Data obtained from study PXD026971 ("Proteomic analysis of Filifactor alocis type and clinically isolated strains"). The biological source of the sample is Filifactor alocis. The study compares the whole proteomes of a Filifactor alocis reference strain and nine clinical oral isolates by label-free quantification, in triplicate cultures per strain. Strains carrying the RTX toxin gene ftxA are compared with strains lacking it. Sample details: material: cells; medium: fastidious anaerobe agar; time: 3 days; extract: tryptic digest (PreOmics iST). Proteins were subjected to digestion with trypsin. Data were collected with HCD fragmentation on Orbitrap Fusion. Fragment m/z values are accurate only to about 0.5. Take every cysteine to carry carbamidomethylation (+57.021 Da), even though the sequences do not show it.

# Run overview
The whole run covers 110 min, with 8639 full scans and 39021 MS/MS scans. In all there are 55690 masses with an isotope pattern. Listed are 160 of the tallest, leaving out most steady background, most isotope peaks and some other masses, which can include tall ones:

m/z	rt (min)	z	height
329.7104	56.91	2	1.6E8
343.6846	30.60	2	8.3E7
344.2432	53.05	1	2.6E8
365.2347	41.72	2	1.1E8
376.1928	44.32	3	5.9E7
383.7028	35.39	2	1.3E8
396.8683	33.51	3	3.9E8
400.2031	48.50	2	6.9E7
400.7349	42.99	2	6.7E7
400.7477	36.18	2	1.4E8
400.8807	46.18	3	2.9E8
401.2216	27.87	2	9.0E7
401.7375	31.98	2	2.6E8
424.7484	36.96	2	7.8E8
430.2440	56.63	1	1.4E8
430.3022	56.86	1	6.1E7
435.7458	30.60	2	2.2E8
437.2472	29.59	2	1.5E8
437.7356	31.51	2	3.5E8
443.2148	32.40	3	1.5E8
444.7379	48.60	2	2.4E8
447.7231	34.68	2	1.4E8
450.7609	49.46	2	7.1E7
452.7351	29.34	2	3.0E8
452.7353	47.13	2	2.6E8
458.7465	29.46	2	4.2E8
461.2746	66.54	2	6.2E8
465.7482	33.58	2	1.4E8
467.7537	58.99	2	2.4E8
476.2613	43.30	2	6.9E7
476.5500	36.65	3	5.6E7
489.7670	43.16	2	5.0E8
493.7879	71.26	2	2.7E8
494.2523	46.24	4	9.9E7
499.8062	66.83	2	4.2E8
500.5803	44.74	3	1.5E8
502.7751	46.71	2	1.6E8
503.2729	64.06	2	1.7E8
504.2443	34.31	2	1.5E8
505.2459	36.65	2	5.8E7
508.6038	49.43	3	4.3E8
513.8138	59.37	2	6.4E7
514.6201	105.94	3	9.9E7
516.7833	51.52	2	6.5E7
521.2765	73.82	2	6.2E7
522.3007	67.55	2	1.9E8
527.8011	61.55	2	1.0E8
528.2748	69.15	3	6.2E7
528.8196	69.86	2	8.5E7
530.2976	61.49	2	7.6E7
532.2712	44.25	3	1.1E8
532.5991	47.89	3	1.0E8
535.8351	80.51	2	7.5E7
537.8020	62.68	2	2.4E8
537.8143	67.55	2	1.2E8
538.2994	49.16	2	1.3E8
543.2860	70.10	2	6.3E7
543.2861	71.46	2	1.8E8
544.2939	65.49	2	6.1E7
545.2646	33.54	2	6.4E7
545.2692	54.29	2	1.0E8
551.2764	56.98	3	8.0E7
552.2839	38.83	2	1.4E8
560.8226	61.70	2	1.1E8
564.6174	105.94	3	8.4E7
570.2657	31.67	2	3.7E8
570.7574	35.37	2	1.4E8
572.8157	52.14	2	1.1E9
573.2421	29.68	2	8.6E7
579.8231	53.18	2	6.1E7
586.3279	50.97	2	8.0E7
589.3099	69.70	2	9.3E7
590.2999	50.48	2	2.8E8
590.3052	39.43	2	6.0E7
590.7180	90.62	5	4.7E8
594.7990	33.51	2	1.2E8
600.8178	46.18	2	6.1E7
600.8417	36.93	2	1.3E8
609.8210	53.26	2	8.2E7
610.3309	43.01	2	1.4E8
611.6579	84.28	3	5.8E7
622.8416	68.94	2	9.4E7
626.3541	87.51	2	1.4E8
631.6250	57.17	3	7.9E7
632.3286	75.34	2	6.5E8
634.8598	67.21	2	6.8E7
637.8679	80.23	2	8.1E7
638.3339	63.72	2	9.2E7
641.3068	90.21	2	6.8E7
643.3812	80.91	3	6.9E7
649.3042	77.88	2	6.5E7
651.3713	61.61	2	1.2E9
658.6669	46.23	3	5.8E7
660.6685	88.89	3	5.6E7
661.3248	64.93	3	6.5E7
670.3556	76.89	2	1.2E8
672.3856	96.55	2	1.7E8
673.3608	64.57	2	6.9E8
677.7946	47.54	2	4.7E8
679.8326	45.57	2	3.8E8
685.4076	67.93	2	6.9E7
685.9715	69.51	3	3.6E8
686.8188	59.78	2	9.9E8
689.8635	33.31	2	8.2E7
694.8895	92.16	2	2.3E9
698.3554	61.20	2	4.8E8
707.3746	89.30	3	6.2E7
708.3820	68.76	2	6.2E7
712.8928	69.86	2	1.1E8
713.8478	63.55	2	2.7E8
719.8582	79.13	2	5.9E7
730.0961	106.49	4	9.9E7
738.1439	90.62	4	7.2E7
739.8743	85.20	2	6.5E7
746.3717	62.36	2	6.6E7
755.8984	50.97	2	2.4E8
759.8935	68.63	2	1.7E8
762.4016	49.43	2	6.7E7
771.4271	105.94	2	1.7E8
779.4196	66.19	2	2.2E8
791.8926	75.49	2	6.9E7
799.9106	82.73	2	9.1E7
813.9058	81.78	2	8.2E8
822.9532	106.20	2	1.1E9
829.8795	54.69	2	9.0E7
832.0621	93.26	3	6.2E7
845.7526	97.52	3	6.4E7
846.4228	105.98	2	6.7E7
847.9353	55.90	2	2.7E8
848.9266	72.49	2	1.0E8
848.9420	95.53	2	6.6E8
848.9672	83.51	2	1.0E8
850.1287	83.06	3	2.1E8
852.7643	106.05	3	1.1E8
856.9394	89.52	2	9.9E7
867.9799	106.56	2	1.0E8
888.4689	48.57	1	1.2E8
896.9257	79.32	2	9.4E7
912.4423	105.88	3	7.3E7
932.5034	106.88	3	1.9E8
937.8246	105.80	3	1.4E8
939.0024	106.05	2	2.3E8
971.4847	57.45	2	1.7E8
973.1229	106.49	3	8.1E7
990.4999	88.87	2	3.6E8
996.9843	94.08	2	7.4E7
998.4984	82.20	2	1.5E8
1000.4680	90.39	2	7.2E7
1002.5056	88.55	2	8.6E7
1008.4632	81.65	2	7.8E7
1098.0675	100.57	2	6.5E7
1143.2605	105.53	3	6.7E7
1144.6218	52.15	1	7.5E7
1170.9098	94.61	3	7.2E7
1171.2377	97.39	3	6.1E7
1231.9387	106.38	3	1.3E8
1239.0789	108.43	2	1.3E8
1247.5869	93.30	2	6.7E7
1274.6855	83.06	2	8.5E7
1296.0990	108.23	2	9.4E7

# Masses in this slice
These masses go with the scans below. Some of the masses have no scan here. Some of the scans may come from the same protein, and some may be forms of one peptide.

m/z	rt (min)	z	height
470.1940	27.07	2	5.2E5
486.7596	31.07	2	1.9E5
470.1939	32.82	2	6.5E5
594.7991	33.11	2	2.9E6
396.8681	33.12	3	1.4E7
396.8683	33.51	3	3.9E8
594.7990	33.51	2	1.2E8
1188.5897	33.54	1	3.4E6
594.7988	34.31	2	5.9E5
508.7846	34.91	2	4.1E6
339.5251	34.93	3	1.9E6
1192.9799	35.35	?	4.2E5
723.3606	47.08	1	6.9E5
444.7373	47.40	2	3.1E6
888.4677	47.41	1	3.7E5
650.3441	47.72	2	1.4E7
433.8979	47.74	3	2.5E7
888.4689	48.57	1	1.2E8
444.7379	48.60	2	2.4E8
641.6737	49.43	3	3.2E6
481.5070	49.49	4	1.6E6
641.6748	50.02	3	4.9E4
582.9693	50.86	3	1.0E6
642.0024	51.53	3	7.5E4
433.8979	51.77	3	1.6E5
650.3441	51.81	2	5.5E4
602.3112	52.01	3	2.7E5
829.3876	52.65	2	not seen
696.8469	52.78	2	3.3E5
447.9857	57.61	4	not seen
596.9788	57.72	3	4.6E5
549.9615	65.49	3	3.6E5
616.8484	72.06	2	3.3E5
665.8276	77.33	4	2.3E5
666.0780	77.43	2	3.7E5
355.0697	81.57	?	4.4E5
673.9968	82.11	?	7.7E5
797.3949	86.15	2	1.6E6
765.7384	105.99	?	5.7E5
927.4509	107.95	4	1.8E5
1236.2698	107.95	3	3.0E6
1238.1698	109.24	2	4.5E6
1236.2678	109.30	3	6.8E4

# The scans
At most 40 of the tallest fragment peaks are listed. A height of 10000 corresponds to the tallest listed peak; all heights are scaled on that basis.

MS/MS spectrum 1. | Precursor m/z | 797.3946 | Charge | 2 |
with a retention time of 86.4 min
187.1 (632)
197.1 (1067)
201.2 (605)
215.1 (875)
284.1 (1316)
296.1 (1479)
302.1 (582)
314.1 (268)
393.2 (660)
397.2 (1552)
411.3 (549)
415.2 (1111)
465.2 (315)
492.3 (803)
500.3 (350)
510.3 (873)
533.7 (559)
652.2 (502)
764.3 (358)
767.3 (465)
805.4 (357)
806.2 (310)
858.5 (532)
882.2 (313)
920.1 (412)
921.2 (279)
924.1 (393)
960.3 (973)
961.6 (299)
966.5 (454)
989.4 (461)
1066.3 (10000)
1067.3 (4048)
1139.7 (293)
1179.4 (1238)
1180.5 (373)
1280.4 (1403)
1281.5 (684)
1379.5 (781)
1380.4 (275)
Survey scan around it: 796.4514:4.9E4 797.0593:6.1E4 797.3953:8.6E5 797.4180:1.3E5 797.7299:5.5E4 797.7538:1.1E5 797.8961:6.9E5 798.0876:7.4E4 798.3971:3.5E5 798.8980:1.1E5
Peak labels: [(652.2, "y5"), (767.3, "y6"), (882.2, "y7"), (1066.3, "y9"), (533.7, "y9++"), (1179.4, "y10"), (1280.4, "y11"), (1379.5, "y12"), (215.1, "b2"), (314.1, "b3"), (415.2, "b4"), (197.1, "b2-H2O"), (296.1, "b3-H2O"), (397.2, "b4-H2O"), (510.3, "b5-H2O"), (187.1, "a2"), (500.3, "a5"), (1067.3, "y9 M+1"), (1180.5, "y10 M+1"), (1281.5, "y11 M+1"), (1380.4, "y12 M+1")]
Best candidate: ITVTLPSDDFGWDK
Posterior probability: 99%

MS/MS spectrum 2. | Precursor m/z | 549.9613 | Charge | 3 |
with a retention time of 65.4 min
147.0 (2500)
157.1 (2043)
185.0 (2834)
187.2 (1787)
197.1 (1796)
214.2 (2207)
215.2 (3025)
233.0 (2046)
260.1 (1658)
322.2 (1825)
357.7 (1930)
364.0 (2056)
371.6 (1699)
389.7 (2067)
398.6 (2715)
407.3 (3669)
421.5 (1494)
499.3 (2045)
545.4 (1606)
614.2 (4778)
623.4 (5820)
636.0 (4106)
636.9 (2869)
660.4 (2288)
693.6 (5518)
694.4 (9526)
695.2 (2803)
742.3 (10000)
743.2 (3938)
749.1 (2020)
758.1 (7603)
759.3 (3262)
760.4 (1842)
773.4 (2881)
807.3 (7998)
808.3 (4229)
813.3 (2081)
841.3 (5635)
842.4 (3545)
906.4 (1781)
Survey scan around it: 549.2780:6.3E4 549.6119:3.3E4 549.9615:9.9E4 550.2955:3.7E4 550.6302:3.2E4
Peak labels: [(147.0, "y1"), (260.1, "y2"), (623.4, "y5"), (694.4, "y6"), (807.3, "y7"), (906.4, "y8"), (499.3, "b5"), (614.2, "b6"), (742.3, "b7"), (371.6, "b7++"), (841.3, "b8"), (421.5, "b8++"), (157.1, "b2 or b3++"), (743.2, "b7 M+1"), (808.3, "y7 M+1"), (842.4, "b8 M+1")]
Best candidate: VGRGEDQVLASFEIK
Posterior probability: 99%

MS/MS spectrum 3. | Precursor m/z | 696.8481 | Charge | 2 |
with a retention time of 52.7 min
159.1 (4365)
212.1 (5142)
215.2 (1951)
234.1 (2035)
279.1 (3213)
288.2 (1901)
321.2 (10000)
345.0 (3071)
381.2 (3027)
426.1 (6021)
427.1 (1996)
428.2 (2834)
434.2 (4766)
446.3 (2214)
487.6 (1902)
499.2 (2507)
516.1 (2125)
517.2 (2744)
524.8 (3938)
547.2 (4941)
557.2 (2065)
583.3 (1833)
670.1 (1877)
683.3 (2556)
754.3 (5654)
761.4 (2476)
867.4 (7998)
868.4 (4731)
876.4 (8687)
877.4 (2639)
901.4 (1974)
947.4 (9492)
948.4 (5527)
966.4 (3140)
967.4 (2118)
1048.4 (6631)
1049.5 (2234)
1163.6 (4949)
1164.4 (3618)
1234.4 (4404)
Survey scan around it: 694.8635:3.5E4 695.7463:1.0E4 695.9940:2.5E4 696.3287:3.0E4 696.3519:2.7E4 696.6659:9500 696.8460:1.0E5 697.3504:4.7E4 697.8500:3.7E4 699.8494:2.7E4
Peak labels: [(234.1, "y2"), (321.2, "y3"), (434.2, "y4"), (547.2, "y5"), (761.4, "y7"), (381.2, "y7++"), (876.4, "y8"), (947.4, "y9"), (1048.4, "y10"), (524.8, "y10++"), (1163.6, "y11"), (1234.4, "y12"), (159.1, "b2"), (345.0, "b4"), (446.3, "b5"), (517.2, "b6"), (212.1, "b3-H2O"), (428.2, "b5-H2O"), (499.2, "b6-H2O"), (877.4, "y8 M+1"), (948.4, "y9 M+1"), (1049.5, "y10 M+1"), (1164.4, "y11 M+1")]
Best candidate: GTADTADDVLISSK
Posterior probability: 99%

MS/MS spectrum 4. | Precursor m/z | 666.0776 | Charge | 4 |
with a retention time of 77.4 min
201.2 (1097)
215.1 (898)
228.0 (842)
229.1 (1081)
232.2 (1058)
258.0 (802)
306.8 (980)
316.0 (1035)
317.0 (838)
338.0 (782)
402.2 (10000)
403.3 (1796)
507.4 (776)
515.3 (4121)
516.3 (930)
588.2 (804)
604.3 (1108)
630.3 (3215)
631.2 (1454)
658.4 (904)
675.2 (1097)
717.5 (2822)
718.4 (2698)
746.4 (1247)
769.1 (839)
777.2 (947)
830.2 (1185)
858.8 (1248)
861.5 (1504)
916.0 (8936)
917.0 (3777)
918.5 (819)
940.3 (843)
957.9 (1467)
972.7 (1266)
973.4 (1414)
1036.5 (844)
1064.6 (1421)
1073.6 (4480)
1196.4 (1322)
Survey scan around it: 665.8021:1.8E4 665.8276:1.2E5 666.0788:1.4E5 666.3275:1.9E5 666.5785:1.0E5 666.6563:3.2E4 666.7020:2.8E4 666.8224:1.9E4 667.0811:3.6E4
Peak labels: [(232.2, "y2"), (402.2, "y4"), (515.3, "y5"), (258.0, "y5++"), (630.3, "y6"), (717.5, "y7"), (957.9, "y17++"), (228.0, "b2"), (604.3, "b5"), (675.2, "b6"), (338.0, "b6++"), (746.4, "b7"), (861.5, "b8"), (918.5, "b9"), (1196.4, "b11"), (777.2, "b14++"), (858.8, "b15++"), (916.0, "b16++"), (972.7, "b17++"), (1073.6, "b19++"), (215.1, "y2-NH3"), (658.4, "b6-NH3"), (1064.6, "b19-H2O++"), (403.3, "y4 M+1"), (516.3, "y5 M+1"), (631.2, "y6 M+1")]
Best candidate: VKFDNAADGDYKVEYDLSDIGLGR as its M+1 isotope
Posterior probability: 99%

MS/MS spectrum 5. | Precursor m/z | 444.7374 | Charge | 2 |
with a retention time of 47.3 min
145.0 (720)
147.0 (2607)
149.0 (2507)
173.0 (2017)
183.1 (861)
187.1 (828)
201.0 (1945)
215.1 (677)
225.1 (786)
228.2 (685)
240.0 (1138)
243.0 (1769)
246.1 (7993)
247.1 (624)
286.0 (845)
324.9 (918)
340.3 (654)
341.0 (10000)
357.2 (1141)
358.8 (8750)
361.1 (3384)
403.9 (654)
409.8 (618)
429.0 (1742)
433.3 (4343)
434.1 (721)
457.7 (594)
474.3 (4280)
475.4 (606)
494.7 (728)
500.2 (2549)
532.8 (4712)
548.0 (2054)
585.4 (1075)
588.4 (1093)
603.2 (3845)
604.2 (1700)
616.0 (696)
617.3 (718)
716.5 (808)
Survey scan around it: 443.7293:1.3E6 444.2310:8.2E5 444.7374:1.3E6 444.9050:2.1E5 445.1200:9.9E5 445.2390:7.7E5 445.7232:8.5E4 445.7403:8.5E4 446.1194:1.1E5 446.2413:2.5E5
Peak labels: [(147.0, "y1"), (246.1, "y2"), (361.1, "y3"), (474.3, "y4"), (603.2, "y5"), (716.5, "y6"), (358.8, "y6++"), (173.0, "b2"), (286.0, "b3"), (228.2, "y2-H2O"), (585.4, "y5-H2O"), (145.0, "a2"), (500.2, "a5"), (475.4, "y4 M+1"), (604.2, "y5 M+1")]
Best candidate: GDIELDVK
Posterior probability: 99%

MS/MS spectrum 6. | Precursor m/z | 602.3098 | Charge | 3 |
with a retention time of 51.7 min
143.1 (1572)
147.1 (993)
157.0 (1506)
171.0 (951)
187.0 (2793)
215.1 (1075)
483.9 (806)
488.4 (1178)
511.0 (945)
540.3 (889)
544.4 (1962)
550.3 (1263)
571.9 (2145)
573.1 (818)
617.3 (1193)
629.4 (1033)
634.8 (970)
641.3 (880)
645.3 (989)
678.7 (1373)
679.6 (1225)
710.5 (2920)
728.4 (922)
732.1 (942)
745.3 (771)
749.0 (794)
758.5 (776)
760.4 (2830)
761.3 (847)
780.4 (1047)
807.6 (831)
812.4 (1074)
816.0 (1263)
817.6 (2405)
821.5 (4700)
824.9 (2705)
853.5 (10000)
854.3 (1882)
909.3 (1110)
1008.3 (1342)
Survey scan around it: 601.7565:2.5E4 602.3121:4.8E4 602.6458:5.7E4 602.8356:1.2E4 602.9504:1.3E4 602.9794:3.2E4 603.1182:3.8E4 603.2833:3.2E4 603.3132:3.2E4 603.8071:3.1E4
Peak labels: [(147.1, "y1"), (488.4, "y4"), (571.9, "y9++"), (629.4, "y10++"), (678.7, "y11++"), (760.4, "y12++"), (824.9, "y13++"), (853.5, "y14++"), (157.0, "b2"), (780.4, "b13++"), (617.3, "y5-H2O"), (745.3, "y6-H2O"), (645.3, "b6-H2O")]
Best candidate: VGEYVDHEIKM[+15.9949]ELVK
Posterior probability: 99%

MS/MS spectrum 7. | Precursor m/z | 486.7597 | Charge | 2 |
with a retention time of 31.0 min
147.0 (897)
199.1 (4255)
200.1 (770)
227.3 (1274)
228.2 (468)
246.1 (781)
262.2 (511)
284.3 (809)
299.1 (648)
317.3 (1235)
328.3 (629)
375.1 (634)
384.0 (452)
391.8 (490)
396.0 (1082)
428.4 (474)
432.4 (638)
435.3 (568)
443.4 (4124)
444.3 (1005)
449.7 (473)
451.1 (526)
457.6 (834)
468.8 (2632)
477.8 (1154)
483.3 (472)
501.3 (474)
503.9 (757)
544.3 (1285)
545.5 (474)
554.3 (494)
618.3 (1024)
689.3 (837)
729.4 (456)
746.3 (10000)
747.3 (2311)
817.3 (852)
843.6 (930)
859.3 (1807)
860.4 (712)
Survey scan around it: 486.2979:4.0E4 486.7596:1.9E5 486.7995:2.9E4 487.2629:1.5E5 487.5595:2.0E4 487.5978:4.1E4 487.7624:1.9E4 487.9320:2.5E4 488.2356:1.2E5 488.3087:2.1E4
Peak labels: [(246.1, "y2"), (375.1, "y3"), (618.3, "y5"), (689.3, "y6"), (746.3, "y7"), (859.3, "y8"), (227.3, "b2"), (284.3, "b3"), (729.4, "y7-NH3"), (199.1, "a2"), (477.8, "precursor-H2O++"), (747.3, "y7 M+1"), (860.4, "y8 M+1")]
Best candidate: ILGANEEAR
Posterior probability: 99%

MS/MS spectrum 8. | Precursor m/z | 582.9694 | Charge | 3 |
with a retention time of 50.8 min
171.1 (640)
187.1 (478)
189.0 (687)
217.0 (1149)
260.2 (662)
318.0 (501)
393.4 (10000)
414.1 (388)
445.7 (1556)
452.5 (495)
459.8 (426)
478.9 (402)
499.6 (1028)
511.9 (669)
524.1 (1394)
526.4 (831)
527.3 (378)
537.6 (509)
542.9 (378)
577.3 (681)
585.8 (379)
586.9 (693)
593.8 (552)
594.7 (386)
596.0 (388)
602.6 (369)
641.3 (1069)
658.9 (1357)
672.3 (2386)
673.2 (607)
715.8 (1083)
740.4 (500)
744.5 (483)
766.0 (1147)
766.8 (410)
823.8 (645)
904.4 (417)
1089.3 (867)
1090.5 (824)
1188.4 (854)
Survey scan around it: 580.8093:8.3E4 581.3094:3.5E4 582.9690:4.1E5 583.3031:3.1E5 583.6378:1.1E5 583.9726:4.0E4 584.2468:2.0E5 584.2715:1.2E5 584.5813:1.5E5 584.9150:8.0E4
Peak labels: [(260.2, "y2"), (526.4, "y4"), (641.3, "y5"), (740.4, "y6"), (452.5, "y7++"), (1089.3, "y9"), (1188.4, "y10"), (658.9, "y11++"), (715.8, "y12++"), (766.0, "y13++"), (217.0, "b2"), (318.0, "b3"), (744.5, "b13++"), (585.8, "y10-H2O++"), (189.0, "a2"), (577.3, "precursor-H2O+++"), (527.3, "y4 M+1")]
Best candidate: TDTIKVGEYVDHEIK
Posterior probability: 99%

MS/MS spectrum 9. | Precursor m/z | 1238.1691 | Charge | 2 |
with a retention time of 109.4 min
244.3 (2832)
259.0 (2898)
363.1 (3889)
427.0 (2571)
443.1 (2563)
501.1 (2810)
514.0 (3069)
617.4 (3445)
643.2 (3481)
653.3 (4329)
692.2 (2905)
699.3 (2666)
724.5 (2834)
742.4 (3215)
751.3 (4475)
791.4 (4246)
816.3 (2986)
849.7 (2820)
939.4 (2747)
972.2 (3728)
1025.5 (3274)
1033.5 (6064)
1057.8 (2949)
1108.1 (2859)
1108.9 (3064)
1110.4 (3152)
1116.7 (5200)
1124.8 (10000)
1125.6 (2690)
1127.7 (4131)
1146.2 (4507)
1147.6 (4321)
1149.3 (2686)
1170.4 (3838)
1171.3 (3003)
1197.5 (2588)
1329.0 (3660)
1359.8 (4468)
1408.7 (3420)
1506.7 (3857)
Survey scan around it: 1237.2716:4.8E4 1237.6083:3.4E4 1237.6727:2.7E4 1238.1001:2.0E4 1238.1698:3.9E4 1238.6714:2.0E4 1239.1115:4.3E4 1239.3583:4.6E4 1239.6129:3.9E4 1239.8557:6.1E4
Peak labels: none made
Best candidate: unknown

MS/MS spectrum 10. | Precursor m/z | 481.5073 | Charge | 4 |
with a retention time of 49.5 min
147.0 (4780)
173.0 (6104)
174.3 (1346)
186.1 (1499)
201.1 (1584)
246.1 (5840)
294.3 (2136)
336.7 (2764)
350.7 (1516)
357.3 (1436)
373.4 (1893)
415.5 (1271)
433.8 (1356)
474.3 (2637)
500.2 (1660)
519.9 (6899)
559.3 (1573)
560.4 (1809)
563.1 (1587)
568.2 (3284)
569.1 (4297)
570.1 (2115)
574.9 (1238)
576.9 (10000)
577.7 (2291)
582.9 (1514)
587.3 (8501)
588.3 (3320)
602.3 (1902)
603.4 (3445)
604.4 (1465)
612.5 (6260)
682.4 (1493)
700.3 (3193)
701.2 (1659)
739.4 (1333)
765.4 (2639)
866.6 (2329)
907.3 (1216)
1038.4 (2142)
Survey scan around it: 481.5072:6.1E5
Peak labels: [(147.0, "y1"), (246.1, "y2"), (474.3, "y4"), (602.3, "y5"), (765.4, "y6"), (866.6, "y7"), (433.8, "y7++"), (1038.4, "y9"), (519.9, "y9++"), (576.9, "y10++"), (612.5, "y11++"), (574.9, "y15+++"), (201.1, "b2"), (587.3, "b5"), (294.3, "b5++"), (700.3, "b6"), (350.7, "b6++"), (603.4, "y11-H2O++"), (682.4, "b6-H2O"), (173.0, "a2"), (559.3, "a5"), (588.3, "b5 M+1"), (701.2, "b6 M+1")]
Best candidate: SLKEELANGDTYKVEVK
Posterior probability: 99%

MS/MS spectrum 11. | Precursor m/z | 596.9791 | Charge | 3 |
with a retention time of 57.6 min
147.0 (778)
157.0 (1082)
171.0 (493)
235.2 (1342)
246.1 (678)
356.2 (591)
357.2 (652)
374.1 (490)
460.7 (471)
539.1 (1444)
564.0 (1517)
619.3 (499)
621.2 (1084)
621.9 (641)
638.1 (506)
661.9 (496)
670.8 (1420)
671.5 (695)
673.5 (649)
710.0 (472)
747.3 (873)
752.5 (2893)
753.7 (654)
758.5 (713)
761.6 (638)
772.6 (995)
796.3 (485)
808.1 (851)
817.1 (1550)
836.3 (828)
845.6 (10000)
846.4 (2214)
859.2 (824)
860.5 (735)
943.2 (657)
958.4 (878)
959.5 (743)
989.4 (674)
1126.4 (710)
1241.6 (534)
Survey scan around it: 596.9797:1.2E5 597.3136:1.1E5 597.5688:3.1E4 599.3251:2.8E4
Relative to scan 6, this peptide measures about 15.99 Da lighter. Shared peaks include scan 6's b2 and y1. Shifted by that mass, divided by the ion's charge: scan 6's b13++ to 772.6, y10++ to 621.2, y11++ to 670.8, y12++ to 752.5, y13++ to 817.1.
Peak labels: [(147.0, "y1"), (246.1, "y2"), (619.3, "y5"), (747.3, "y6"), (374.1, "y6++"), (860.5, "y7"), (989.4, "y8"), (1126.4, "y9"), (1241.6, "y10"), (621.2, "y10++"), (670.8, "y11++"), (752.5, "y12++"), (817.1, "y13++"), (845.6, "y14++"), (157.0, "b2"), (772.6, "b13++"), (661.9, "y11-H2O++"), (808.1, "y13-H2O++"), (836.3, "y14-H2O++"), (564.0, "y9++ or y14+++")]
Best candidate: VGEYVDHEIKMELVK
Posterior probability: 99%

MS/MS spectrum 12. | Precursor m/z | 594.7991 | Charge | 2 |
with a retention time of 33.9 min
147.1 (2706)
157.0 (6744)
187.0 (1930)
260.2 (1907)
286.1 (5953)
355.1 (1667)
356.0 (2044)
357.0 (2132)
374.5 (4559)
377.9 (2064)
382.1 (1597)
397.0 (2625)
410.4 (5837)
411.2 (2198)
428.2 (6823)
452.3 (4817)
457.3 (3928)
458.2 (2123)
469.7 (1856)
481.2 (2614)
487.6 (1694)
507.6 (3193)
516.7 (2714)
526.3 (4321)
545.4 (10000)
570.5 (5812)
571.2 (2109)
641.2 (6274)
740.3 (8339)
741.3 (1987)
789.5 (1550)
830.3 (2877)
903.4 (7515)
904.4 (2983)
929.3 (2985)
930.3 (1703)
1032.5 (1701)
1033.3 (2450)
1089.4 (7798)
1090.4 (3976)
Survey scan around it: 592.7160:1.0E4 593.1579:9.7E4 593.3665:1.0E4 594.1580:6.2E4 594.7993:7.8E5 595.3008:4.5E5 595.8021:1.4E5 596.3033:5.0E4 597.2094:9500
Against scan 8, this peptide measures about 558.30 Da lighter. Shared peaks include scan 8's y2, y4, y5, y6, y7++ and y9.
Peak labels: [(147.1, "y1"), (260.2, "y2"), (526.3, "y4"), (641.2, "y5"), (740.3, "y6"), (903.4, "y7"), (452.3, "y7++"), (1032.5, "y8"), (516.7, "y8++"), (1089.4, "y9"), (545.4, "y9++"), (157.0, "b2"), (286.1, "b3"), (929.3, "b8"), (741.3, "y6 M+1"), (904.4, "y7 M+1"), (930.3, "b8 M+1"), (1090.4, "y9 M+1")]
Best candidate: VGEYVDHEIK
Posterior probability: 99%

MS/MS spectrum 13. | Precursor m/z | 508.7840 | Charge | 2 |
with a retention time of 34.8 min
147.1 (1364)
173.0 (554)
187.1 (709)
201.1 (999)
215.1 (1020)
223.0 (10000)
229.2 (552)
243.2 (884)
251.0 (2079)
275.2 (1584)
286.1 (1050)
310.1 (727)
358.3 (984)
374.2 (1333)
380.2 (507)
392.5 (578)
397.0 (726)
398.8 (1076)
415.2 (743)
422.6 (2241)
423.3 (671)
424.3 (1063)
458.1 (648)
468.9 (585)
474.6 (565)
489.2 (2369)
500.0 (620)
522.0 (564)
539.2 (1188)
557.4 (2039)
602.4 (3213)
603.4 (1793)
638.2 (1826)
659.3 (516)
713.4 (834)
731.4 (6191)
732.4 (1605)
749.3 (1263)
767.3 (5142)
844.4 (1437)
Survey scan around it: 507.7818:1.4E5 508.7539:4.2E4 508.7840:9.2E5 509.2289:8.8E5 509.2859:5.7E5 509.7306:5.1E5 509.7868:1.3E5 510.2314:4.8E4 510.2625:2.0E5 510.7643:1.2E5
Compared with scan 5, the neutral mass is about 128.09 Da heavier. Shared peaks include that scan's b2, b3 and y1. Moved by the same mass: scan 5's y2 to 374.2 (y3 here), y3 to 489.2 (y4 here), y4 to 602.4 (y5 here), y5 to 731.4 (y6 here), y6 to 844.4 (y7 here).
Peak labels: [(147.1, "y1"), (275.2, "y2"), (374.2, "y3"), (489.2, "y4"), (602.4, "y5"), (731.4, "y6"), (844.4, "y7"), (423.3, "y7++"), (173.0, "b2"), (286.1, "b3"), (415.2, "b4"), (713.4, "y6-H2O"), (500.0, "precursor-H2O++"), (732.4, "y6 M+1")]
Best candidate: GDIELDVKK
Posterior probability: 99%

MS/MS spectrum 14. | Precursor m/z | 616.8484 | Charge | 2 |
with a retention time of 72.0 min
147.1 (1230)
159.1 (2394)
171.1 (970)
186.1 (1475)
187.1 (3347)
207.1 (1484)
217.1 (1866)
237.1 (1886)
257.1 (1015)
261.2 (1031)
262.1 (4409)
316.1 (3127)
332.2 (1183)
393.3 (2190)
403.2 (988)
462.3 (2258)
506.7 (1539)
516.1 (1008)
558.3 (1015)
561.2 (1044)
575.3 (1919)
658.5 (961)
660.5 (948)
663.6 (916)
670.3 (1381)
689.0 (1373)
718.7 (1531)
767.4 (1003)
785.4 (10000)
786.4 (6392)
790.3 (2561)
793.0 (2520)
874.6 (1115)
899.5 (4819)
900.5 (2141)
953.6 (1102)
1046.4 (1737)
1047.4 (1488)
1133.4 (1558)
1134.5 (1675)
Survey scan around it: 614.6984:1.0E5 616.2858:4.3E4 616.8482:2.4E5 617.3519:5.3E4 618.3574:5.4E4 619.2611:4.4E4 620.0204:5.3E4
Peak labels: [(147.1, "y1"), (262.1, "y2"), (462.3, "y4"), (575.3, "y5"), (785.4, "y7"), (393.3, "y7++"), (899.5, "y8"), (1046.4, "y9"), (187.1, "b2"), (767.4, "y7-H2O"), (316.1, "b3-H2O"), (159.1, "a2"), (558.3, "y5-NH3 or y10-H2O++"), (786.4, "y7 M+1"), (900.5, "y8 M+1")]
Best candidate: VSFNPIITVDK
Posterior probability: 99%

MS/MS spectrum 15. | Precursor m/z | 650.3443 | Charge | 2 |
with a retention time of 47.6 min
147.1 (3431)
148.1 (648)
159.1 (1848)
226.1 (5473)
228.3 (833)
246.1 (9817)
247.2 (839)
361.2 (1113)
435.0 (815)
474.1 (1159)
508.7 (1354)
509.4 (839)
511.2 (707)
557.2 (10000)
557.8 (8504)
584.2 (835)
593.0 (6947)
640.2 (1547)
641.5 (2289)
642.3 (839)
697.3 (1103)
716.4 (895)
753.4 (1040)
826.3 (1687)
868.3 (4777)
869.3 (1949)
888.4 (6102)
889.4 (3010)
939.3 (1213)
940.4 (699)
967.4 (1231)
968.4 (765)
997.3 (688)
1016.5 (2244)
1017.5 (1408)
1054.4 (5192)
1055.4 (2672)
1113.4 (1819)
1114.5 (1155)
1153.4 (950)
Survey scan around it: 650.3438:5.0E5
Against scan 5, this peptide measures about 411.21 Da heavier. Shared peaks include that scan's y1, y2, y3, y4 and y6. Moved by the same mass: that scan's b2 to 584.2 (b6 here), b3 to 697.3 (b7 here).
Peak labels: [(147.1, "y1"), (246.1, "y2"), (361.2, "y3"), (474.1, "y4"), (716.4, "y6"), (888.4, "y8"), (1016.5, "y9"), (508.7, "y9++"), (1113.4, "y10"), (557.2, "y10++"), (593.0, "y11++"), (584.2, "b6"), (697.3, "b7"), (826.3, "b8"), (939.3, "b9"), (1054.4, "b10"), (1153.4, "b11"), (159.1, "a2"), (641.5, "precursor-H2O++"), (642.3, "precursor-NH3++"), (889.4, "y8 M+1"), (940.4, "b9 M+1"), (1017.5, "y9 M+1"), (1055.4, "b10 M+1"), (1114.5, "y10 M+1")]
Best candidate: DAPKGDIELDVK
Posterior probability: 99%

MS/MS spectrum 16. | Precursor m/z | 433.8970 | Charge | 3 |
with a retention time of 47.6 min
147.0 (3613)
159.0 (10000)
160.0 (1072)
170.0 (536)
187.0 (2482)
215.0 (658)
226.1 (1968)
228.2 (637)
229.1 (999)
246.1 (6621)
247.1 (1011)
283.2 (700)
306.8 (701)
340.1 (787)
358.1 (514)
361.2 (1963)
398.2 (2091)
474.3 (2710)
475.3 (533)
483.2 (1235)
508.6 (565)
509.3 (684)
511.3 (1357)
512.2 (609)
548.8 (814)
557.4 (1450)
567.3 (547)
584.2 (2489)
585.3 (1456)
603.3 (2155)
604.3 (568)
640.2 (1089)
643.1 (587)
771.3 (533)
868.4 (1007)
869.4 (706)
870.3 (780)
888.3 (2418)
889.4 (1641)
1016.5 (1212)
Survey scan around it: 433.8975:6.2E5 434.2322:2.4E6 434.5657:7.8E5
The same neutral mass as scan 15, in a different charge state and at about the same time. Recurring here: scan 15's b6, y1, y2, y3, y4, y8, y9 and y10++.
Peak labels: [(147.0, "y1"), (246.1, "y2"), (361.2, "y3"), (474.3, "y4"), (603.3, "y5"), (888.3, "y8"), (1016.5, "y9"), (509.3, "y9++"), (557.4, "y10++"), (187.0, "b2"), (584.2, "b6"), (228.2, "y2-H2O"), (229.1, "y2-NH3"), (170.0, "b2-NH3"), (567.3, "b6-NH3"), (159.0, "a2"), (475.3, "y4 M+1"), (604.3, "y5 M+1"), (889.4, "y8 M+1")]
Best candidate: DAPKGDIELDVK
Posterior probability: 99%

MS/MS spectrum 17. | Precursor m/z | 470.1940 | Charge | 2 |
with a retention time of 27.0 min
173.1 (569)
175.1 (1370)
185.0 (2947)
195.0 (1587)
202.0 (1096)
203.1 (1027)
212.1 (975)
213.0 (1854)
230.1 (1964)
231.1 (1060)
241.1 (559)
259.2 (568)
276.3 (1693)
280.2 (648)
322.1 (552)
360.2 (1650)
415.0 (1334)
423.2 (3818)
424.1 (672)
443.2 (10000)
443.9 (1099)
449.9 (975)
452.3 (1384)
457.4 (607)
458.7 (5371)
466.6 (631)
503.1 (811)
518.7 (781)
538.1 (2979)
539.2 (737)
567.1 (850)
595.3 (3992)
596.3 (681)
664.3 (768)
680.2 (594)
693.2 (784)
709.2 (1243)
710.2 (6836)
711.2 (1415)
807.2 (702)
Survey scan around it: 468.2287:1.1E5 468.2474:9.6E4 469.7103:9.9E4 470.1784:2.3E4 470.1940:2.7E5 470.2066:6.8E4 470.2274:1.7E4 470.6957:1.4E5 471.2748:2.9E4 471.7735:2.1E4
Peak labels: [(175.1, "y1"), (276.3, "y2"), (423.2, "y3"), (538.1, "y4"), (595.3, "y5"), (710.2, "y6"), (230.1, "b2"), (664.3, "b6"), (259.2, "y2-NH3"), (693.2, "y6-NH3"), (807.2, "y7-NH3"), (212.1, "b2-H2O"), (213.0, "b2-NH3"), (202.0, "a2"), (424.1, "y3 M+1"), (539.2, "y4 M+1"), (596.3, "y5 M+1"), (711.2, "y6 M+1")]
Best candidate: DNDGDFTR
Posterior probability: 99%

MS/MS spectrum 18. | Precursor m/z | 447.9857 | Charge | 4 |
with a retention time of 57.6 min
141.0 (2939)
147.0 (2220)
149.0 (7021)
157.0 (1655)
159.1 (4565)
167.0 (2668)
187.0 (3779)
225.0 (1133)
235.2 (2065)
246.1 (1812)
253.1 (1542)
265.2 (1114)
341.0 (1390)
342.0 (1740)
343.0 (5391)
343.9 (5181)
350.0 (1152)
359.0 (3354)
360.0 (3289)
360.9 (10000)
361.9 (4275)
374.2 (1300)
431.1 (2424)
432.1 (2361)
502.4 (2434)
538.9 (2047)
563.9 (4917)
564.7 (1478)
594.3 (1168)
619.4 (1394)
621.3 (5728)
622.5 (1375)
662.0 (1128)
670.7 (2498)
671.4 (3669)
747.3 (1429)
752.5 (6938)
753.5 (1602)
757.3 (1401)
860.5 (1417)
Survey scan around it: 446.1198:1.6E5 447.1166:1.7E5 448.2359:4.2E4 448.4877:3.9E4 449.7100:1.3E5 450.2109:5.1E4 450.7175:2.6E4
Same neutral mass as scan 11, at another charge and at about the same time. Recurring here: scan 11's y2, y5, y6, y6++, y7, y10++, y11++ and y12++.
Peak labels: [(147.0, "y1"), (246.1, "y2"), (359.0, "y3"), (619.4, "y5"), (747.3, "y6"), (374.2, "y6++"), (860.5, "y7"), (563.9, "y9++"), (621.3, "y10++"), (670.7, "y11++"), (752.5, "y12++"), (157.0, "b2"), (662.0, "y11-H2O++"), (431.1, "b4-H2O or y7++")]
Best candidate: VGEYVDHEIKMELVK
Posterior probability: 99%

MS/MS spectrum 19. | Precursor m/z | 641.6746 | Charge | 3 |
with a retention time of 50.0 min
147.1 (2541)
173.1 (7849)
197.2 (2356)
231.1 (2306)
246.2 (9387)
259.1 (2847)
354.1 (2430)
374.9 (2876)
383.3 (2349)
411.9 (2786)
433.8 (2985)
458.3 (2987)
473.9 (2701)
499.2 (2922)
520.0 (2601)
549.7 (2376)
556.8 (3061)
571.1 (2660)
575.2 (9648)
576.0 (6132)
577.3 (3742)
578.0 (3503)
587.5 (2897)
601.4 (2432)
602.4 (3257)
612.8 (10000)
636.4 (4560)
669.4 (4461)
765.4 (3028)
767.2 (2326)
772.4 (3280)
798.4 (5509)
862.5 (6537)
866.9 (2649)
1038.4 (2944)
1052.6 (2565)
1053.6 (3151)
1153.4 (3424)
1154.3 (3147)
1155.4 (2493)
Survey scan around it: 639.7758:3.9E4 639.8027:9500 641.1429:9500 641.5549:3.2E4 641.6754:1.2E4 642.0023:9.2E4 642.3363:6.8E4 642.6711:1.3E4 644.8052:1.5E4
Same neutral mass as scan 10, in a different charge state. The peaks in common include scan 10's y1, y2, y5, y6, y7++, y9, y9++ and y15+++.
Peak labels: [(147.1, "y1"), (246.2, "y2"), (602.4, "y5"), (765.4, "y6"), (383.3, "y6++"), (433.8, "y7++"), (1038.4, "y9"), (520.0, "y9++"), (575.2, "y15+++"), (458.3, "b4"), (587.5, "b5"), (571.1, "b11-H2O++"), (173.1, "a2"), (612.8, "y11++ or y16+++")]
Best candidate: SLKEELANGDTYKVEVK
Posterior probability: 99%

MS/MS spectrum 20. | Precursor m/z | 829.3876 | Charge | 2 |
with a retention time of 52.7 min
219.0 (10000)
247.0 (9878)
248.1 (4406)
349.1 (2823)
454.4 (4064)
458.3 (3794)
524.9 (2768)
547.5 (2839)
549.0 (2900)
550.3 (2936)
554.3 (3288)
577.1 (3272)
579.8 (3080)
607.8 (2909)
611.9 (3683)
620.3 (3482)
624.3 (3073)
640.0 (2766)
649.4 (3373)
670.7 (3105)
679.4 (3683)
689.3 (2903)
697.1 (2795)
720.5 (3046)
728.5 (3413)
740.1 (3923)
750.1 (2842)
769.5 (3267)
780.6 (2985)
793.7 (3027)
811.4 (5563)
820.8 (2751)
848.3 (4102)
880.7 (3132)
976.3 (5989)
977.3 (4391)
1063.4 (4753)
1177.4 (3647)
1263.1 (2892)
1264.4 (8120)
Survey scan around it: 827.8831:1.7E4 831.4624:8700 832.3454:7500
Peak labels: none made
Best candidate: none found

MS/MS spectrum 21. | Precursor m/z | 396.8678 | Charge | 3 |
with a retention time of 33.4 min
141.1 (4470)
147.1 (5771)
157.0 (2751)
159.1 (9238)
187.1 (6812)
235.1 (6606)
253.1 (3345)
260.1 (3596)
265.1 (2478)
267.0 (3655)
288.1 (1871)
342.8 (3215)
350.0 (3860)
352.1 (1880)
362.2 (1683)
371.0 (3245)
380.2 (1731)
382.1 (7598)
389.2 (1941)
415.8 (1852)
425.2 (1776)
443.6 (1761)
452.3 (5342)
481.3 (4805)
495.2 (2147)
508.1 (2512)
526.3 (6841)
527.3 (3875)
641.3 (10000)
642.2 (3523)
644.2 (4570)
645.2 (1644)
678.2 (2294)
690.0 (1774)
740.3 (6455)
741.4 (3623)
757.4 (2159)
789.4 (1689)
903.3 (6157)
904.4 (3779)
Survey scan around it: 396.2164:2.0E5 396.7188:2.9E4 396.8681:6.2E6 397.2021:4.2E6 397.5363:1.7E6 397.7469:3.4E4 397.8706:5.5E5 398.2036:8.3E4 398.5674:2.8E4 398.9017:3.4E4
Same neutral mass as scan 12, at another charge and at about the same time. Recurring here: that scan's b2, y1, y2, y4, y5, y6, y7 and y7++.
Peak labels: [(147.1, "y1"), (260.1, "y2"), (389.2, "y3"), (526.3, "y4"), (641.3, "y5"), (740.3, "y6"), (371.0, "y6++"), (903.3, "y7"), (452.3, "y7++"), (157.0, "b2"), (642.2, "y5 M+1"), (741.4, "y6 M+1"), (904.4, "y7 M+1")]
Best candidate: VGEYVDHEIK
Posterior probability: 99%

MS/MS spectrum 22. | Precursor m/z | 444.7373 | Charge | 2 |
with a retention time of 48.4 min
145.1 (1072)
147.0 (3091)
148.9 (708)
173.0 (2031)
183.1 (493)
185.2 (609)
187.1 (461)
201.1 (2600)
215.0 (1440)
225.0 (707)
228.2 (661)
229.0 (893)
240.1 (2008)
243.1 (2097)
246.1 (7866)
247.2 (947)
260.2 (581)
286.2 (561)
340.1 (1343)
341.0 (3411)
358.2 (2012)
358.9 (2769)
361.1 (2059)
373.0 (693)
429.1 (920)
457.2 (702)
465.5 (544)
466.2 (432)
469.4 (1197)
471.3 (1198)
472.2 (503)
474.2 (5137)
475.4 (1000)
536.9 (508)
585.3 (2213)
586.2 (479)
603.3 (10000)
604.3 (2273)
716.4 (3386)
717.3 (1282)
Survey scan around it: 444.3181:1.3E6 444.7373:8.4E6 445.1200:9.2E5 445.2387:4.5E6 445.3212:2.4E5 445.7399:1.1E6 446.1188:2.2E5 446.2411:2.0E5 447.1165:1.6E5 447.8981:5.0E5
Same precursor as scan 5. The peaks in common include that scan's b3, y1, y2, y3, y4, y5, y6 and y6++.
Peak labels: [(147.0, "y1"), (246.1, "y2"), (361.1, "y3"), (474.2, "y4"), (603.3, "y5"), (716.4, "y6"), (358.9, "y6++"), (173.0, "b2"), (286.2, "b3"), (228.2, "y2-H2O"), (457.2, "y4-NH3"), (585.3, "y5-H2O"), (145.1, "a2"), (475.4, "y4 M+1"), (604.3, "y5 M+1"), (717.3, "y6 M+1")]
Best candidate: GDIELDVK
Posterior probability: 99%

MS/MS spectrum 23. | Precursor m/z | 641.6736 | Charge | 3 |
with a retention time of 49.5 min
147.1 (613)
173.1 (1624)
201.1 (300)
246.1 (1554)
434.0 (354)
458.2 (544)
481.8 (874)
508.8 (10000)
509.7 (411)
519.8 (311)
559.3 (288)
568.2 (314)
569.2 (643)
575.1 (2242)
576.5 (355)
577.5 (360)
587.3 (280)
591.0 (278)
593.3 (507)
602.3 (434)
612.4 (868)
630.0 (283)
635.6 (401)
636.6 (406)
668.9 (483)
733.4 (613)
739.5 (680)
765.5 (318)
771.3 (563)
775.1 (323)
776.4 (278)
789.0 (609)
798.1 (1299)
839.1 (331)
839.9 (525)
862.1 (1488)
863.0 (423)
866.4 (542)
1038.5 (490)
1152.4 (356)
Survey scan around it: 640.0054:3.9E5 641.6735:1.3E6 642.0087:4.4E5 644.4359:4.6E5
The same neutral mass as scan 10, at another charge and at about the same time. Recurring here: scan 10's y2, y5, y6, y7, y9, y9++, y11++ and y15+++.
Peak labels: [(147.1, "y1"), (246.1, "y2"), (602.3, "y5"), (765.5, "y6"), (866.4, "y7"), (1038.5, "y9"), (519.8, "y9++"), (1152.4, "y10"), (612.4, "y11++"), (668.9, "y12++"), (733.4, "y13++"), (798.1, "y14++"), (862.1, "y15++"), (575.1, "y15+++"), (201.1, "b2"), (458.2, "b4"), (587.3, "b5"), (771.3, "b7"), (569.2, "b5-H2O"), (173.1, "a2"), (559.3, "a5"), (635.6, "precursor-H2O+++")]
Best candidate: SLKEELANGDTYKVEVK
Posterior probability: 99%

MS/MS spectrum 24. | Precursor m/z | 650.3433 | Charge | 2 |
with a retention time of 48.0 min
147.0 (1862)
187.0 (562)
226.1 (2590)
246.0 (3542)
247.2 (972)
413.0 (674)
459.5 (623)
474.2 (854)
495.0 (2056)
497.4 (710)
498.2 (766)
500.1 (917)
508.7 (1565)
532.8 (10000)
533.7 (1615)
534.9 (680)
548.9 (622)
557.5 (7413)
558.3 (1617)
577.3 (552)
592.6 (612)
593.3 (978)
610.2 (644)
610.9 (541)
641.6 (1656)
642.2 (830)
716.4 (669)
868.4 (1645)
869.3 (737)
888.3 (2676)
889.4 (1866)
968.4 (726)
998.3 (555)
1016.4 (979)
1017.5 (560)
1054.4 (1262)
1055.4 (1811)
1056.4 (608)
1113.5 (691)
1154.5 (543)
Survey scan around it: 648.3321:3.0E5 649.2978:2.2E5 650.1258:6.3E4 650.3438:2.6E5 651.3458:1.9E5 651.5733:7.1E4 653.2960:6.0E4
Same precursor as scan 15 and at about the same time. The peaks in common include scan 15's y2, y4, y6, y8, y9, y9++, y10 and y10++.
Peak labels: [(147.0, "y1"), (246.0, "y2"), (474.2, "y4"), (716.4, "y6"), (888.3, "y8"), (1016.4, "y9"), (508.7, "y9++"), (1113.5, "y10"), (557.5, "y10++"), (187.0, "b2"), (1054.4, "b10"), (577.3, "b11++"), (641.6, "precursor-H2O++"), (642.2, "precursor-NH3++"), (889.4, "y8 M+1"), (1017.5, "y9 M+1")]
Best candidate: DAPKGDIELDVK
Posterior probability: 99%

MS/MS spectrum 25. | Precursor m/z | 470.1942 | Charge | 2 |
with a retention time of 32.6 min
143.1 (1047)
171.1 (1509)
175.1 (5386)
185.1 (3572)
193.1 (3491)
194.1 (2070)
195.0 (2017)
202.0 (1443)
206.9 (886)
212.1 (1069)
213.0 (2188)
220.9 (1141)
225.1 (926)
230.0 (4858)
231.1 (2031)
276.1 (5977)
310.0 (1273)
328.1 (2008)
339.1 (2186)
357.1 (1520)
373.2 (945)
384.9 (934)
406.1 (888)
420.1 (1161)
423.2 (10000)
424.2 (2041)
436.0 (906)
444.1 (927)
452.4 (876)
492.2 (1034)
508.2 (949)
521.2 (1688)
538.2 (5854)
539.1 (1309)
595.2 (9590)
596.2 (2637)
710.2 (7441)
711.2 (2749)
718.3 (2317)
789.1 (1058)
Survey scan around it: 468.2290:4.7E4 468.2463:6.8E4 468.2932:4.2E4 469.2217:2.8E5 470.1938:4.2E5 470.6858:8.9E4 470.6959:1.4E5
The same precursor as scan 17, but 6 min later. Recurring here: scan 17's b2, y1, y2, y3, y4, y5 and y6.
Peak labels: [(175.1, "y1"), (276.1, "y2"), (423.2, "y3"), (538.2, "y4"), (595.2, "y5"), (710.2, "y6"), (230.0, "b2"), (521.2, "y4-NH3"), (213.0, "b2-NH3"), (328.1, "b3-NH3"), (202.0, "a2"), (424.2, "y3 M+1"), (539.1, "y4 M+1"), (596.2, "y5 M+1"), (711.2, "y6 M+1")]
Best candidate: DNDGDFTR
Posterior probability: 99%

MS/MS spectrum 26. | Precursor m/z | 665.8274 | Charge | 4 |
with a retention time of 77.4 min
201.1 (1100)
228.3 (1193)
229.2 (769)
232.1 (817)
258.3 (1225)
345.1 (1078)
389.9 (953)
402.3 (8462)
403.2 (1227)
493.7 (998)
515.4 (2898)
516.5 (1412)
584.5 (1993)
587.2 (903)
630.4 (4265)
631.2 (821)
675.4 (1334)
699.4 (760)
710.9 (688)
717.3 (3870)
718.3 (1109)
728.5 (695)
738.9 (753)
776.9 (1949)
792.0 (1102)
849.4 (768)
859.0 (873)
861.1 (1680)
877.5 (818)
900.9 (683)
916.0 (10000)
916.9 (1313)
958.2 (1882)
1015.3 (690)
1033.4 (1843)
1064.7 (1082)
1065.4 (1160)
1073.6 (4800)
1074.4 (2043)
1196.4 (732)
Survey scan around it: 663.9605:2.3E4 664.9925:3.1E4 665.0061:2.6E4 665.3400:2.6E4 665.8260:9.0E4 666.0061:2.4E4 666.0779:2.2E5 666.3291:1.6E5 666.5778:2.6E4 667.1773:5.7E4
Peak labels: [(232.1, "y2"), (345.1, "y3"), (402.3, "y4"), (515.4, "y5"), (258.3, "y5++"), (630.4, "y6"), (717.3, "y7"), (900.9, "y16++"), (958.2, "y17++"), (228.3, "b2"), (675.4, "b6"), (1033.4, "b10"), (1196.4, "b11"), (776.9, "b14++"), (916.0, "b16++"), (1073.6, "b19++"), (699.4, "y7-H2O"), (587.2, "b5-NH3"), (728.5, "b7-H2O"), (1015.3, "b10-H2O"), (849.4, "b15-H2O++"), (1064.7, "b19-H2O++"), (403.2, "y4 M+1"), (631.2, "y6 M+1"), (718.3, "y7 M+1")]
Best candidate: VKFDNAADGDYKVEYDLSDIGLGR
Posterior probability: 99%

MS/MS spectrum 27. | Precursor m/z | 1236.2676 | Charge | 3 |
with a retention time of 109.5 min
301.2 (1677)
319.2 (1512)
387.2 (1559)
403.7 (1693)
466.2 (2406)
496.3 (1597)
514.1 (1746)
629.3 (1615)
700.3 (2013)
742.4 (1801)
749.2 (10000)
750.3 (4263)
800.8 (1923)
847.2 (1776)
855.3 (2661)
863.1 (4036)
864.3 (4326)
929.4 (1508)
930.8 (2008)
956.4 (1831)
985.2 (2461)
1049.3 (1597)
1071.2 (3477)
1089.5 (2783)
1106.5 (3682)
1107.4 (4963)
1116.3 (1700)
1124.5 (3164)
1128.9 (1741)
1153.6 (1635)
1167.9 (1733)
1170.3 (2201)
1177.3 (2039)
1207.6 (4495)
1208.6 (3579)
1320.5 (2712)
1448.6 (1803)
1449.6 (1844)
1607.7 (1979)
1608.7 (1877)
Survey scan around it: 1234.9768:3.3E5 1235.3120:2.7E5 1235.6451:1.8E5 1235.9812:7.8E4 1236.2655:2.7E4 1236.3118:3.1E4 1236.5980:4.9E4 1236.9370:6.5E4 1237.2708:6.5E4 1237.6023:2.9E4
Peak labels: [(319.2, "y3"), (466.2, "y4"), (749.2, "y7"), (863.1, "y8"), (1049.3, "y9"), (1106.5, "y10"), (1207.6, "y11"), (1320.5, "y12"), (1448.6, "y14"), (514.1, "b5"), (742.4, "b7"), (855.3, "b8"), (956.4, "b9"), (700.3, "b14++"), (750.3, "y7 M+1"), (1208.6, "y11 M+1"), (1449.6, "y14 M+1")]
Best candidate: LLGDDVELTDVAASLSIECVGTGAITGWNPADFDGK
Posterior probability: 90%

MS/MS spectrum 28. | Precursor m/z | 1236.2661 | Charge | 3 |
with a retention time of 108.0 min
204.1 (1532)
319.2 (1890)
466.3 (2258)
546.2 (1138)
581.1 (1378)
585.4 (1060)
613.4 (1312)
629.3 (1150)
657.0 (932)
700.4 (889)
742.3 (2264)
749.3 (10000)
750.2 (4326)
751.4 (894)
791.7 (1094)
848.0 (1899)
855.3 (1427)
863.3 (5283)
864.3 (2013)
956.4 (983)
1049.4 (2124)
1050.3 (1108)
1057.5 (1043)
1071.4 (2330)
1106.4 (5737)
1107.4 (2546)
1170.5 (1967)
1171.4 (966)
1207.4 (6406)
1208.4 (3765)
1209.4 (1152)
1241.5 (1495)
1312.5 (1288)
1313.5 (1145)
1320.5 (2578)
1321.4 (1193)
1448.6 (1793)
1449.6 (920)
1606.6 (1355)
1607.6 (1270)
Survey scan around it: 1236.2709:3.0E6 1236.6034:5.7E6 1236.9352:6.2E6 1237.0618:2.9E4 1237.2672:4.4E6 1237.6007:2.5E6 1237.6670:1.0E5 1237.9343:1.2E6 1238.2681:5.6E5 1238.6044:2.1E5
Same precursor as scan 27, but 2 min earlier. Recurring here: that scan's y3, y7, y8, y9, y10, y11, y12 and y14.
Peak labels: [(204.1, "y2"), (319.2, "y3"), (581.1, "y5"), (749.3, "y7"), (863.3, "y8"), (1049.4, "y9"), (1106.4, "y10"), (1207.4, "y11"), (1320.5, "y12"), (1448.6, "y14"), (1606.6, "y16"), (742.3, "b7"), (855.3, "b8"), (956.4, "b9"), (1071.4, "b10"), (1170.5, "b11"), (1241.5, "b12"), (1312.5, "b13"), (700.4, "b14++"), (750.2, "y7 M+1"), (864.3, "y8 M+1"), (1050.3, "y9 M+1"), (1107.4, "y10 M+1"), (1171.4, "b11 M+1"), (1208.4, "y11 M+1"), (1313.5, "b13 M+1"), (1321.4, "y12 M+1"), (1449.6, "y14 M+1"), (1607.6, "y16 M+1")]
Best candidate: LLGDDVELTDVAASLSIECVGTGAITGWNPADFDGK
Posterior probability: 99%

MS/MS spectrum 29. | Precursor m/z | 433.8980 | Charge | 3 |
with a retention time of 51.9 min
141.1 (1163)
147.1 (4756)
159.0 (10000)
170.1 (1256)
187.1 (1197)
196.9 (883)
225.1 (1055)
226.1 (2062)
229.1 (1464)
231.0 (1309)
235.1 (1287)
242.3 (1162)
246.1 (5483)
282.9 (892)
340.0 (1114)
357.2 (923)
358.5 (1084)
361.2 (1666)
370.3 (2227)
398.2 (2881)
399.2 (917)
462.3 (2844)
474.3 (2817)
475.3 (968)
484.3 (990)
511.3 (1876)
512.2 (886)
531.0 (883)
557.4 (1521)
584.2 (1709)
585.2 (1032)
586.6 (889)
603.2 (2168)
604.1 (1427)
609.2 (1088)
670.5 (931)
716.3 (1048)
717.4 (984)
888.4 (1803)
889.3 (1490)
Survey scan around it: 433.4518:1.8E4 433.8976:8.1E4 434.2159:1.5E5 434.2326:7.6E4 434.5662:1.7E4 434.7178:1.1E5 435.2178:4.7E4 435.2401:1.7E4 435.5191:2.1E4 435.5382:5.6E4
Same neutral mass as scan 24, at another charge, but 4 min later. Recurring here: that scan's b2, y1, y2, y4, y6, y8 and y10++.
Peak labels: [(147.1, "y1"), (246.1, "y2"), (361.2, "y3"), (474.3, "y4"), (603.2, "y5"), (716.3, "y6"), (888.4, "y8"), (557.4, "y10++"), (187.1, "b2"), (235.1, "b5++"), (584.2, "b6"), (229.1, "y2-NH3"), (159.0, "a2"), (475.3, "y4 M+1")]
Best candidate: DAPKGDIELDVK
Posterior probability: 99%

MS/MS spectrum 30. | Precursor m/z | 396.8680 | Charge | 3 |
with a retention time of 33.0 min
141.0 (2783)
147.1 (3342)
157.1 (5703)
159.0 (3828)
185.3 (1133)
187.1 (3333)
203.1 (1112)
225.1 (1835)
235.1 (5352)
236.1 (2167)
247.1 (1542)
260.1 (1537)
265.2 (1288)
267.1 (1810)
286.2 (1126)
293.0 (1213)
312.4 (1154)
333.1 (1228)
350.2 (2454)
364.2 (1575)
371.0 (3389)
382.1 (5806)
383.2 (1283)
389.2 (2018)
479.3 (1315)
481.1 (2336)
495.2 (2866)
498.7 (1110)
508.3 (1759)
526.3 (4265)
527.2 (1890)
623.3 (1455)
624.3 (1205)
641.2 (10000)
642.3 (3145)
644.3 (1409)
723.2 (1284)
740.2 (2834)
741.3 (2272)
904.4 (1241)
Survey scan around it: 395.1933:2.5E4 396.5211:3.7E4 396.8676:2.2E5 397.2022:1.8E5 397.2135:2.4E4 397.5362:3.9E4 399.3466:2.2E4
The same precursor as scan 21 and at about the same time. Shared peaks include that scan's b2, y1, y2, y3, y4, y5, y6 and y6++.
Peak labels: [(147.1, "y1"), (260.1, "y2"), (389.2, "y3"), (526.3, "y4"), (641.2, "y5"), (740.2, "y6"), (371.0, "y6++"), (364.2, "y9+++"), (157.1, "b2"), (286.2, "b3"), (623.3, "y5-H2O"), (527.2, "y4 M+1"), (642.3, "y5 M+1")]
Best candidate: VGEYVDHEIK
Posterior probability: 99%

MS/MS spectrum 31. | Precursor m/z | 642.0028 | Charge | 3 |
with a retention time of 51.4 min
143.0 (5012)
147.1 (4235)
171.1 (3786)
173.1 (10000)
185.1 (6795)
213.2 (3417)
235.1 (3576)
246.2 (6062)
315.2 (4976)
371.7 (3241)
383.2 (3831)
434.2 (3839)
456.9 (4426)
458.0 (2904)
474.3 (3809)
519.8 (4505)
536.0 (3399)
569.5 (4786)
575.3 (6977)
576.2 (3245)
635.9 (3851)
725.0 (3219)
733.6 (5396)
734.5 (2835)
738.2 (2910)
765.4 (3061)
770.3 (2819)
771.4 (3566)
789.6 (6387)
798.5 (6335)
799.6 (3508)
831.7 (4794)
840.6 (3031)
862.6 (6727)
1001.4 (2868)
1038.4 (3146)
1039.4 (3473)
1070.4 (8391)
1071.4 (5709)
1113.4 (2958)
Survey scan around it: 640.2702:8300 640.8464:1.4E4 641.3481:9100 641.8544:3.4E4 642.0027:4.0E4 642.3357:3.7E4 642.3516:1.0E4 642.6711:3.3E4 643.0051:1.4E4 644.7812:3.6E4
Against scan 19, the neutral mass is about 0.98 Da heavier. Shared peaks include that scan's y1, y2, y6, y9 and y9++.
Peak labels: [(147.1, "y1"), (246.2, "y2"), (474.3, "y4"), (765.4, "y6"), (1038.4, "y9"), (519.8, "y9++"), (798.5, "y14++"), (862.6, "y15++"), (771.4, "b7"), (173.1, "a2")]
Best candidate: SLKEELAN[+0.9840]GDTYKVEVK
Posterior probability: 95%

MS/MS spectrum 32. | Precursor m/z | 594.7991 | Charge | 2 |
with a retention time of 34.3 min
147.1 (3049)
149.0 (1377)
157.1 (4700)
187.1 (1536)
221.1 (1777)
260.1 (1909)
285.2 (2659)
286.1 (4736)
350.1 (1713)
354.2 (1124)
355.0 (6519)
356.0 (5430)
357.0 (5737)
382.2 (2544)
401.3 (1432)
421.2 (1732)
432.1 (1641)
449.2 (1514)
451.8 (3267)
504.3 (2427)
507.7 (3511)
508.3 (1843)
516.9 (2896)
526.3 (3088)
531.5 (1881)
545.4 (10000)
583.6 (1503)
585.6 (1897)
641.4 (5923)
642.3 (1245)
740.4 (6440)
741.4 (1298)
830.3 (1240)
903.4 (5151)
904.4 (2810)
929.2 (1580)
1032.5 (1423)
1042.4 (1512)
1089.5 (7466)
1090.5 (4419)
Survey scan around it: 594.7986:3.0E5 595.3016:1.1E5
The same precursor as scan 12 and at about the same time. The peaks in common include scan 12's y4, y5, y6, y7, y8, y8++, y9 and y9++.
Peak labels: [(147.1, "y1"), (260.1, "y2"), (526.3, "y4"), (641.4, "y5"), (740.4, "y6"), (903.4, "y7"), (1032.5, "y8"), (516.9, "y8++"), (1089.5, "y9"), (545.4, "y9++"), (157.1, "b2"), (286.1, "b3"), (449.2, "b4"), (1042.4, "b9"), (508.3, "y4-H2O"), (421.2, "a4"), (585.6, "precursor-H2O++"), (642.3, "y5 M+1"), (741.4, "y6 M+1"), (904.4, "y7 M+1"), (1090.5, "y9 M+1")]
Best candidate: VGEYVDHEIK
Posterior probability: 99%

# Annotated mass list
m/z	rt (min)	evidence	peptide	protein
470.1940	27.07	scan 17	DNDGDFTR	Copper amine oxidase domain protein (D6GSY8)
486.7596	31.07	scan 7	ILGANEEAR	Copper amine oxidase domain protein (D6GSY8)
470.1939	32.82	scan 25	DNDGDFTR	Copper amine oxidase domain protein (D6GSY8)
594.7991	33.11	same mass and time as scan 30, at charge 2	VGEYVDHEIK	Copper amine oxidase domain protein (D6GSY8)
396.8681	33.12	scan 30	VGEYVDHEIK	Copper amine oxidase domain protein (D6GSY8)
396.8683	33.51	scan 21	VGEYVDHEIK	Copper amine oxidase domain protein (D6GSY8)
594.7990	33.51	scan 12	VGEYVDHEIK	Copper amine oxidase domain protein (D6GSY8)
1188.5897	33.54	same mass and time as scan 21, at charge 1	VGEYVDHEIK	Copper amine oxidase domain protein (D6GSY8)
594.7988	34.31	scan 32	VGEYVDHEIK	Copper amine oxidase domain protein (D6GSY8)
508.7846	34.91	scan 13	GDIELDVKK	Copper amine oxidase domain protein (D6GSY8)
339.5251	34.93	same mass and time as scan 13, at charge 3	GDIELDVKK	Copper amine oxidase domain protein (D6GSY8)
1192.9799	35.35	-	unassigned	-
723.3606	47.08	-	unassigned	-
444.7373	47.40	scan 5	GDIELDVK	Copper amine oxidase domain protein (D6GSY8)
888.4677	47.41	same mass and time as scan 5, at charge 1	GDIELDVK	Copper amine oxidase domain protein (D6GSY8)
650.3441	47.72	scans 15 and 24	DAPKGDIELDVK	Copper amine oxidase domain protein (D6GSY8)
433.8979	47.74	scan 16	DAPKGDIELDVK	Copper amine oxidase domain protein (D6GSY8)
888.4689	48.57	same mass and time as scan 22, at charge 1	GDIELDVK	Copper amine oxidase domain protein (D6GSY8)
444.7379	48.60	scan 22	GDIELDVK	Copper amine oxidase domain protein (D6GSY8)
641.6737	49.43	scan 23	SLKEELANGDTYKVEVK	Copper amine oxidase domain protein (D6GSY8)
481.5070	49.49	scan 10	SLKEELANGDTYKVEVK	Copper amine oxidase domain protein (D6GSY8)
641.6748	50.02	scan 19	SLKEELANGDTYKVEVK	Copper amine oxidase domain protein (D6GSY8)
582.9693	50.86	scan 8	TDTIKVGEYVDHEIK	Copper amine oxidase domain protein (D6GSY8)
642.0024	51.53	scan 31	SLKEELAN[+0.9840]GDTYKVEVK	Copper amine oxidase domain protein (D6GSY8)
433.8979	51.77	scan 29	DAPKGDIELDVK	Copper amine oxidase domain protein (D6GSY8)
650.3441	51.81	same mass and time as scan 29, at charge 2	DAPKGDIELDVK	Copper amine oxidase domain protein (D6GSY8)
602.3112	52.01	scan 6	VGEYVDHEIKM[+15.9949]ELVK	Copper amine oxidase domain protein (D6GSY8)
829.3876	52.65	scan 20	unassigned	-
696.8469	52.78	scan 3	GTADTADDVLISSK	Copper amine oxidase domain protein (D6GSY8)
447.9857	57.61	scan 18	VGEYVDHEIKMELVK	Copper amine oxidase domain protein (D6GSY8)
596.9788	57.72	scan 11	VGEYVDHEIKMELVK	Copper amine oxidase domain protein (D6GSY8)
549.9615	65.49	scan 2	VGRGEDQVLASFEIK	Copper amine oxidase domain protein (D6GSY8)
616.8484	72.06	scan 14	VSFNPIITVDK	Copper amine oxidase domain protein (D6GSY8)
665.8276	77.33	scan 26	VKFDNAADGDYKVEYDLSDIGLGR	Copper amine oxidase domain protein (D6GSY8)
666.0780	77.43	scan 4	VKFDNAADGDYKVEYDLSDIGLGR as its M+1 isotope	Copper amine oxidase domain protein (D6GSY8)
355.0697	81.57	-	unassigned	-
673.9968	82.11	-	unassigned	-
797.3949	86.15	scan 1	ITVTLPSDDFGWDK	Copper amine oxidase domain protein (D6GSY8)
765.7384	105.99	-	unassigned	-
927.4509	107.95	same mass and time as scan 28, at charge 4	LLGDDVELTDVAASLSIECVGTGAITGWNPADFDGK	Copper amine oxidase domain protein (D6GSY8)
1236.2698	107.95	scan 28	LLGDDVELTDVAASLSIECVGTGAITGWNPADFDGK	Copper amine oxidase domain protein (D6GSY8)
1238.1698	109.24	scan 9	unassigned	-
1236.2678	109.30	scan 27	LLGDDVELTDVAASLSIECVGTGAITGWNPADFDGK	Copper amine oxidase domain protein (D6GSY8)

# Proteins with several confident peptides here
- Scans 1, 2, 3, 4, 5, 6, 7, 8, 10, 11, 12, 13, 14, 15, 16, 17, 18, 19, 21, 22, 23, 24, 25, 26, 27, 28, 29, 30, 31 and 32: 15 peptides of Copper amine oxidase domain protein (HMPREF0389_01225, D6GSY8). These scans cover residues 69-104, 127-150, 160-167, 175-189, 193-215, 245-268 and 275-325 of its 732 residues.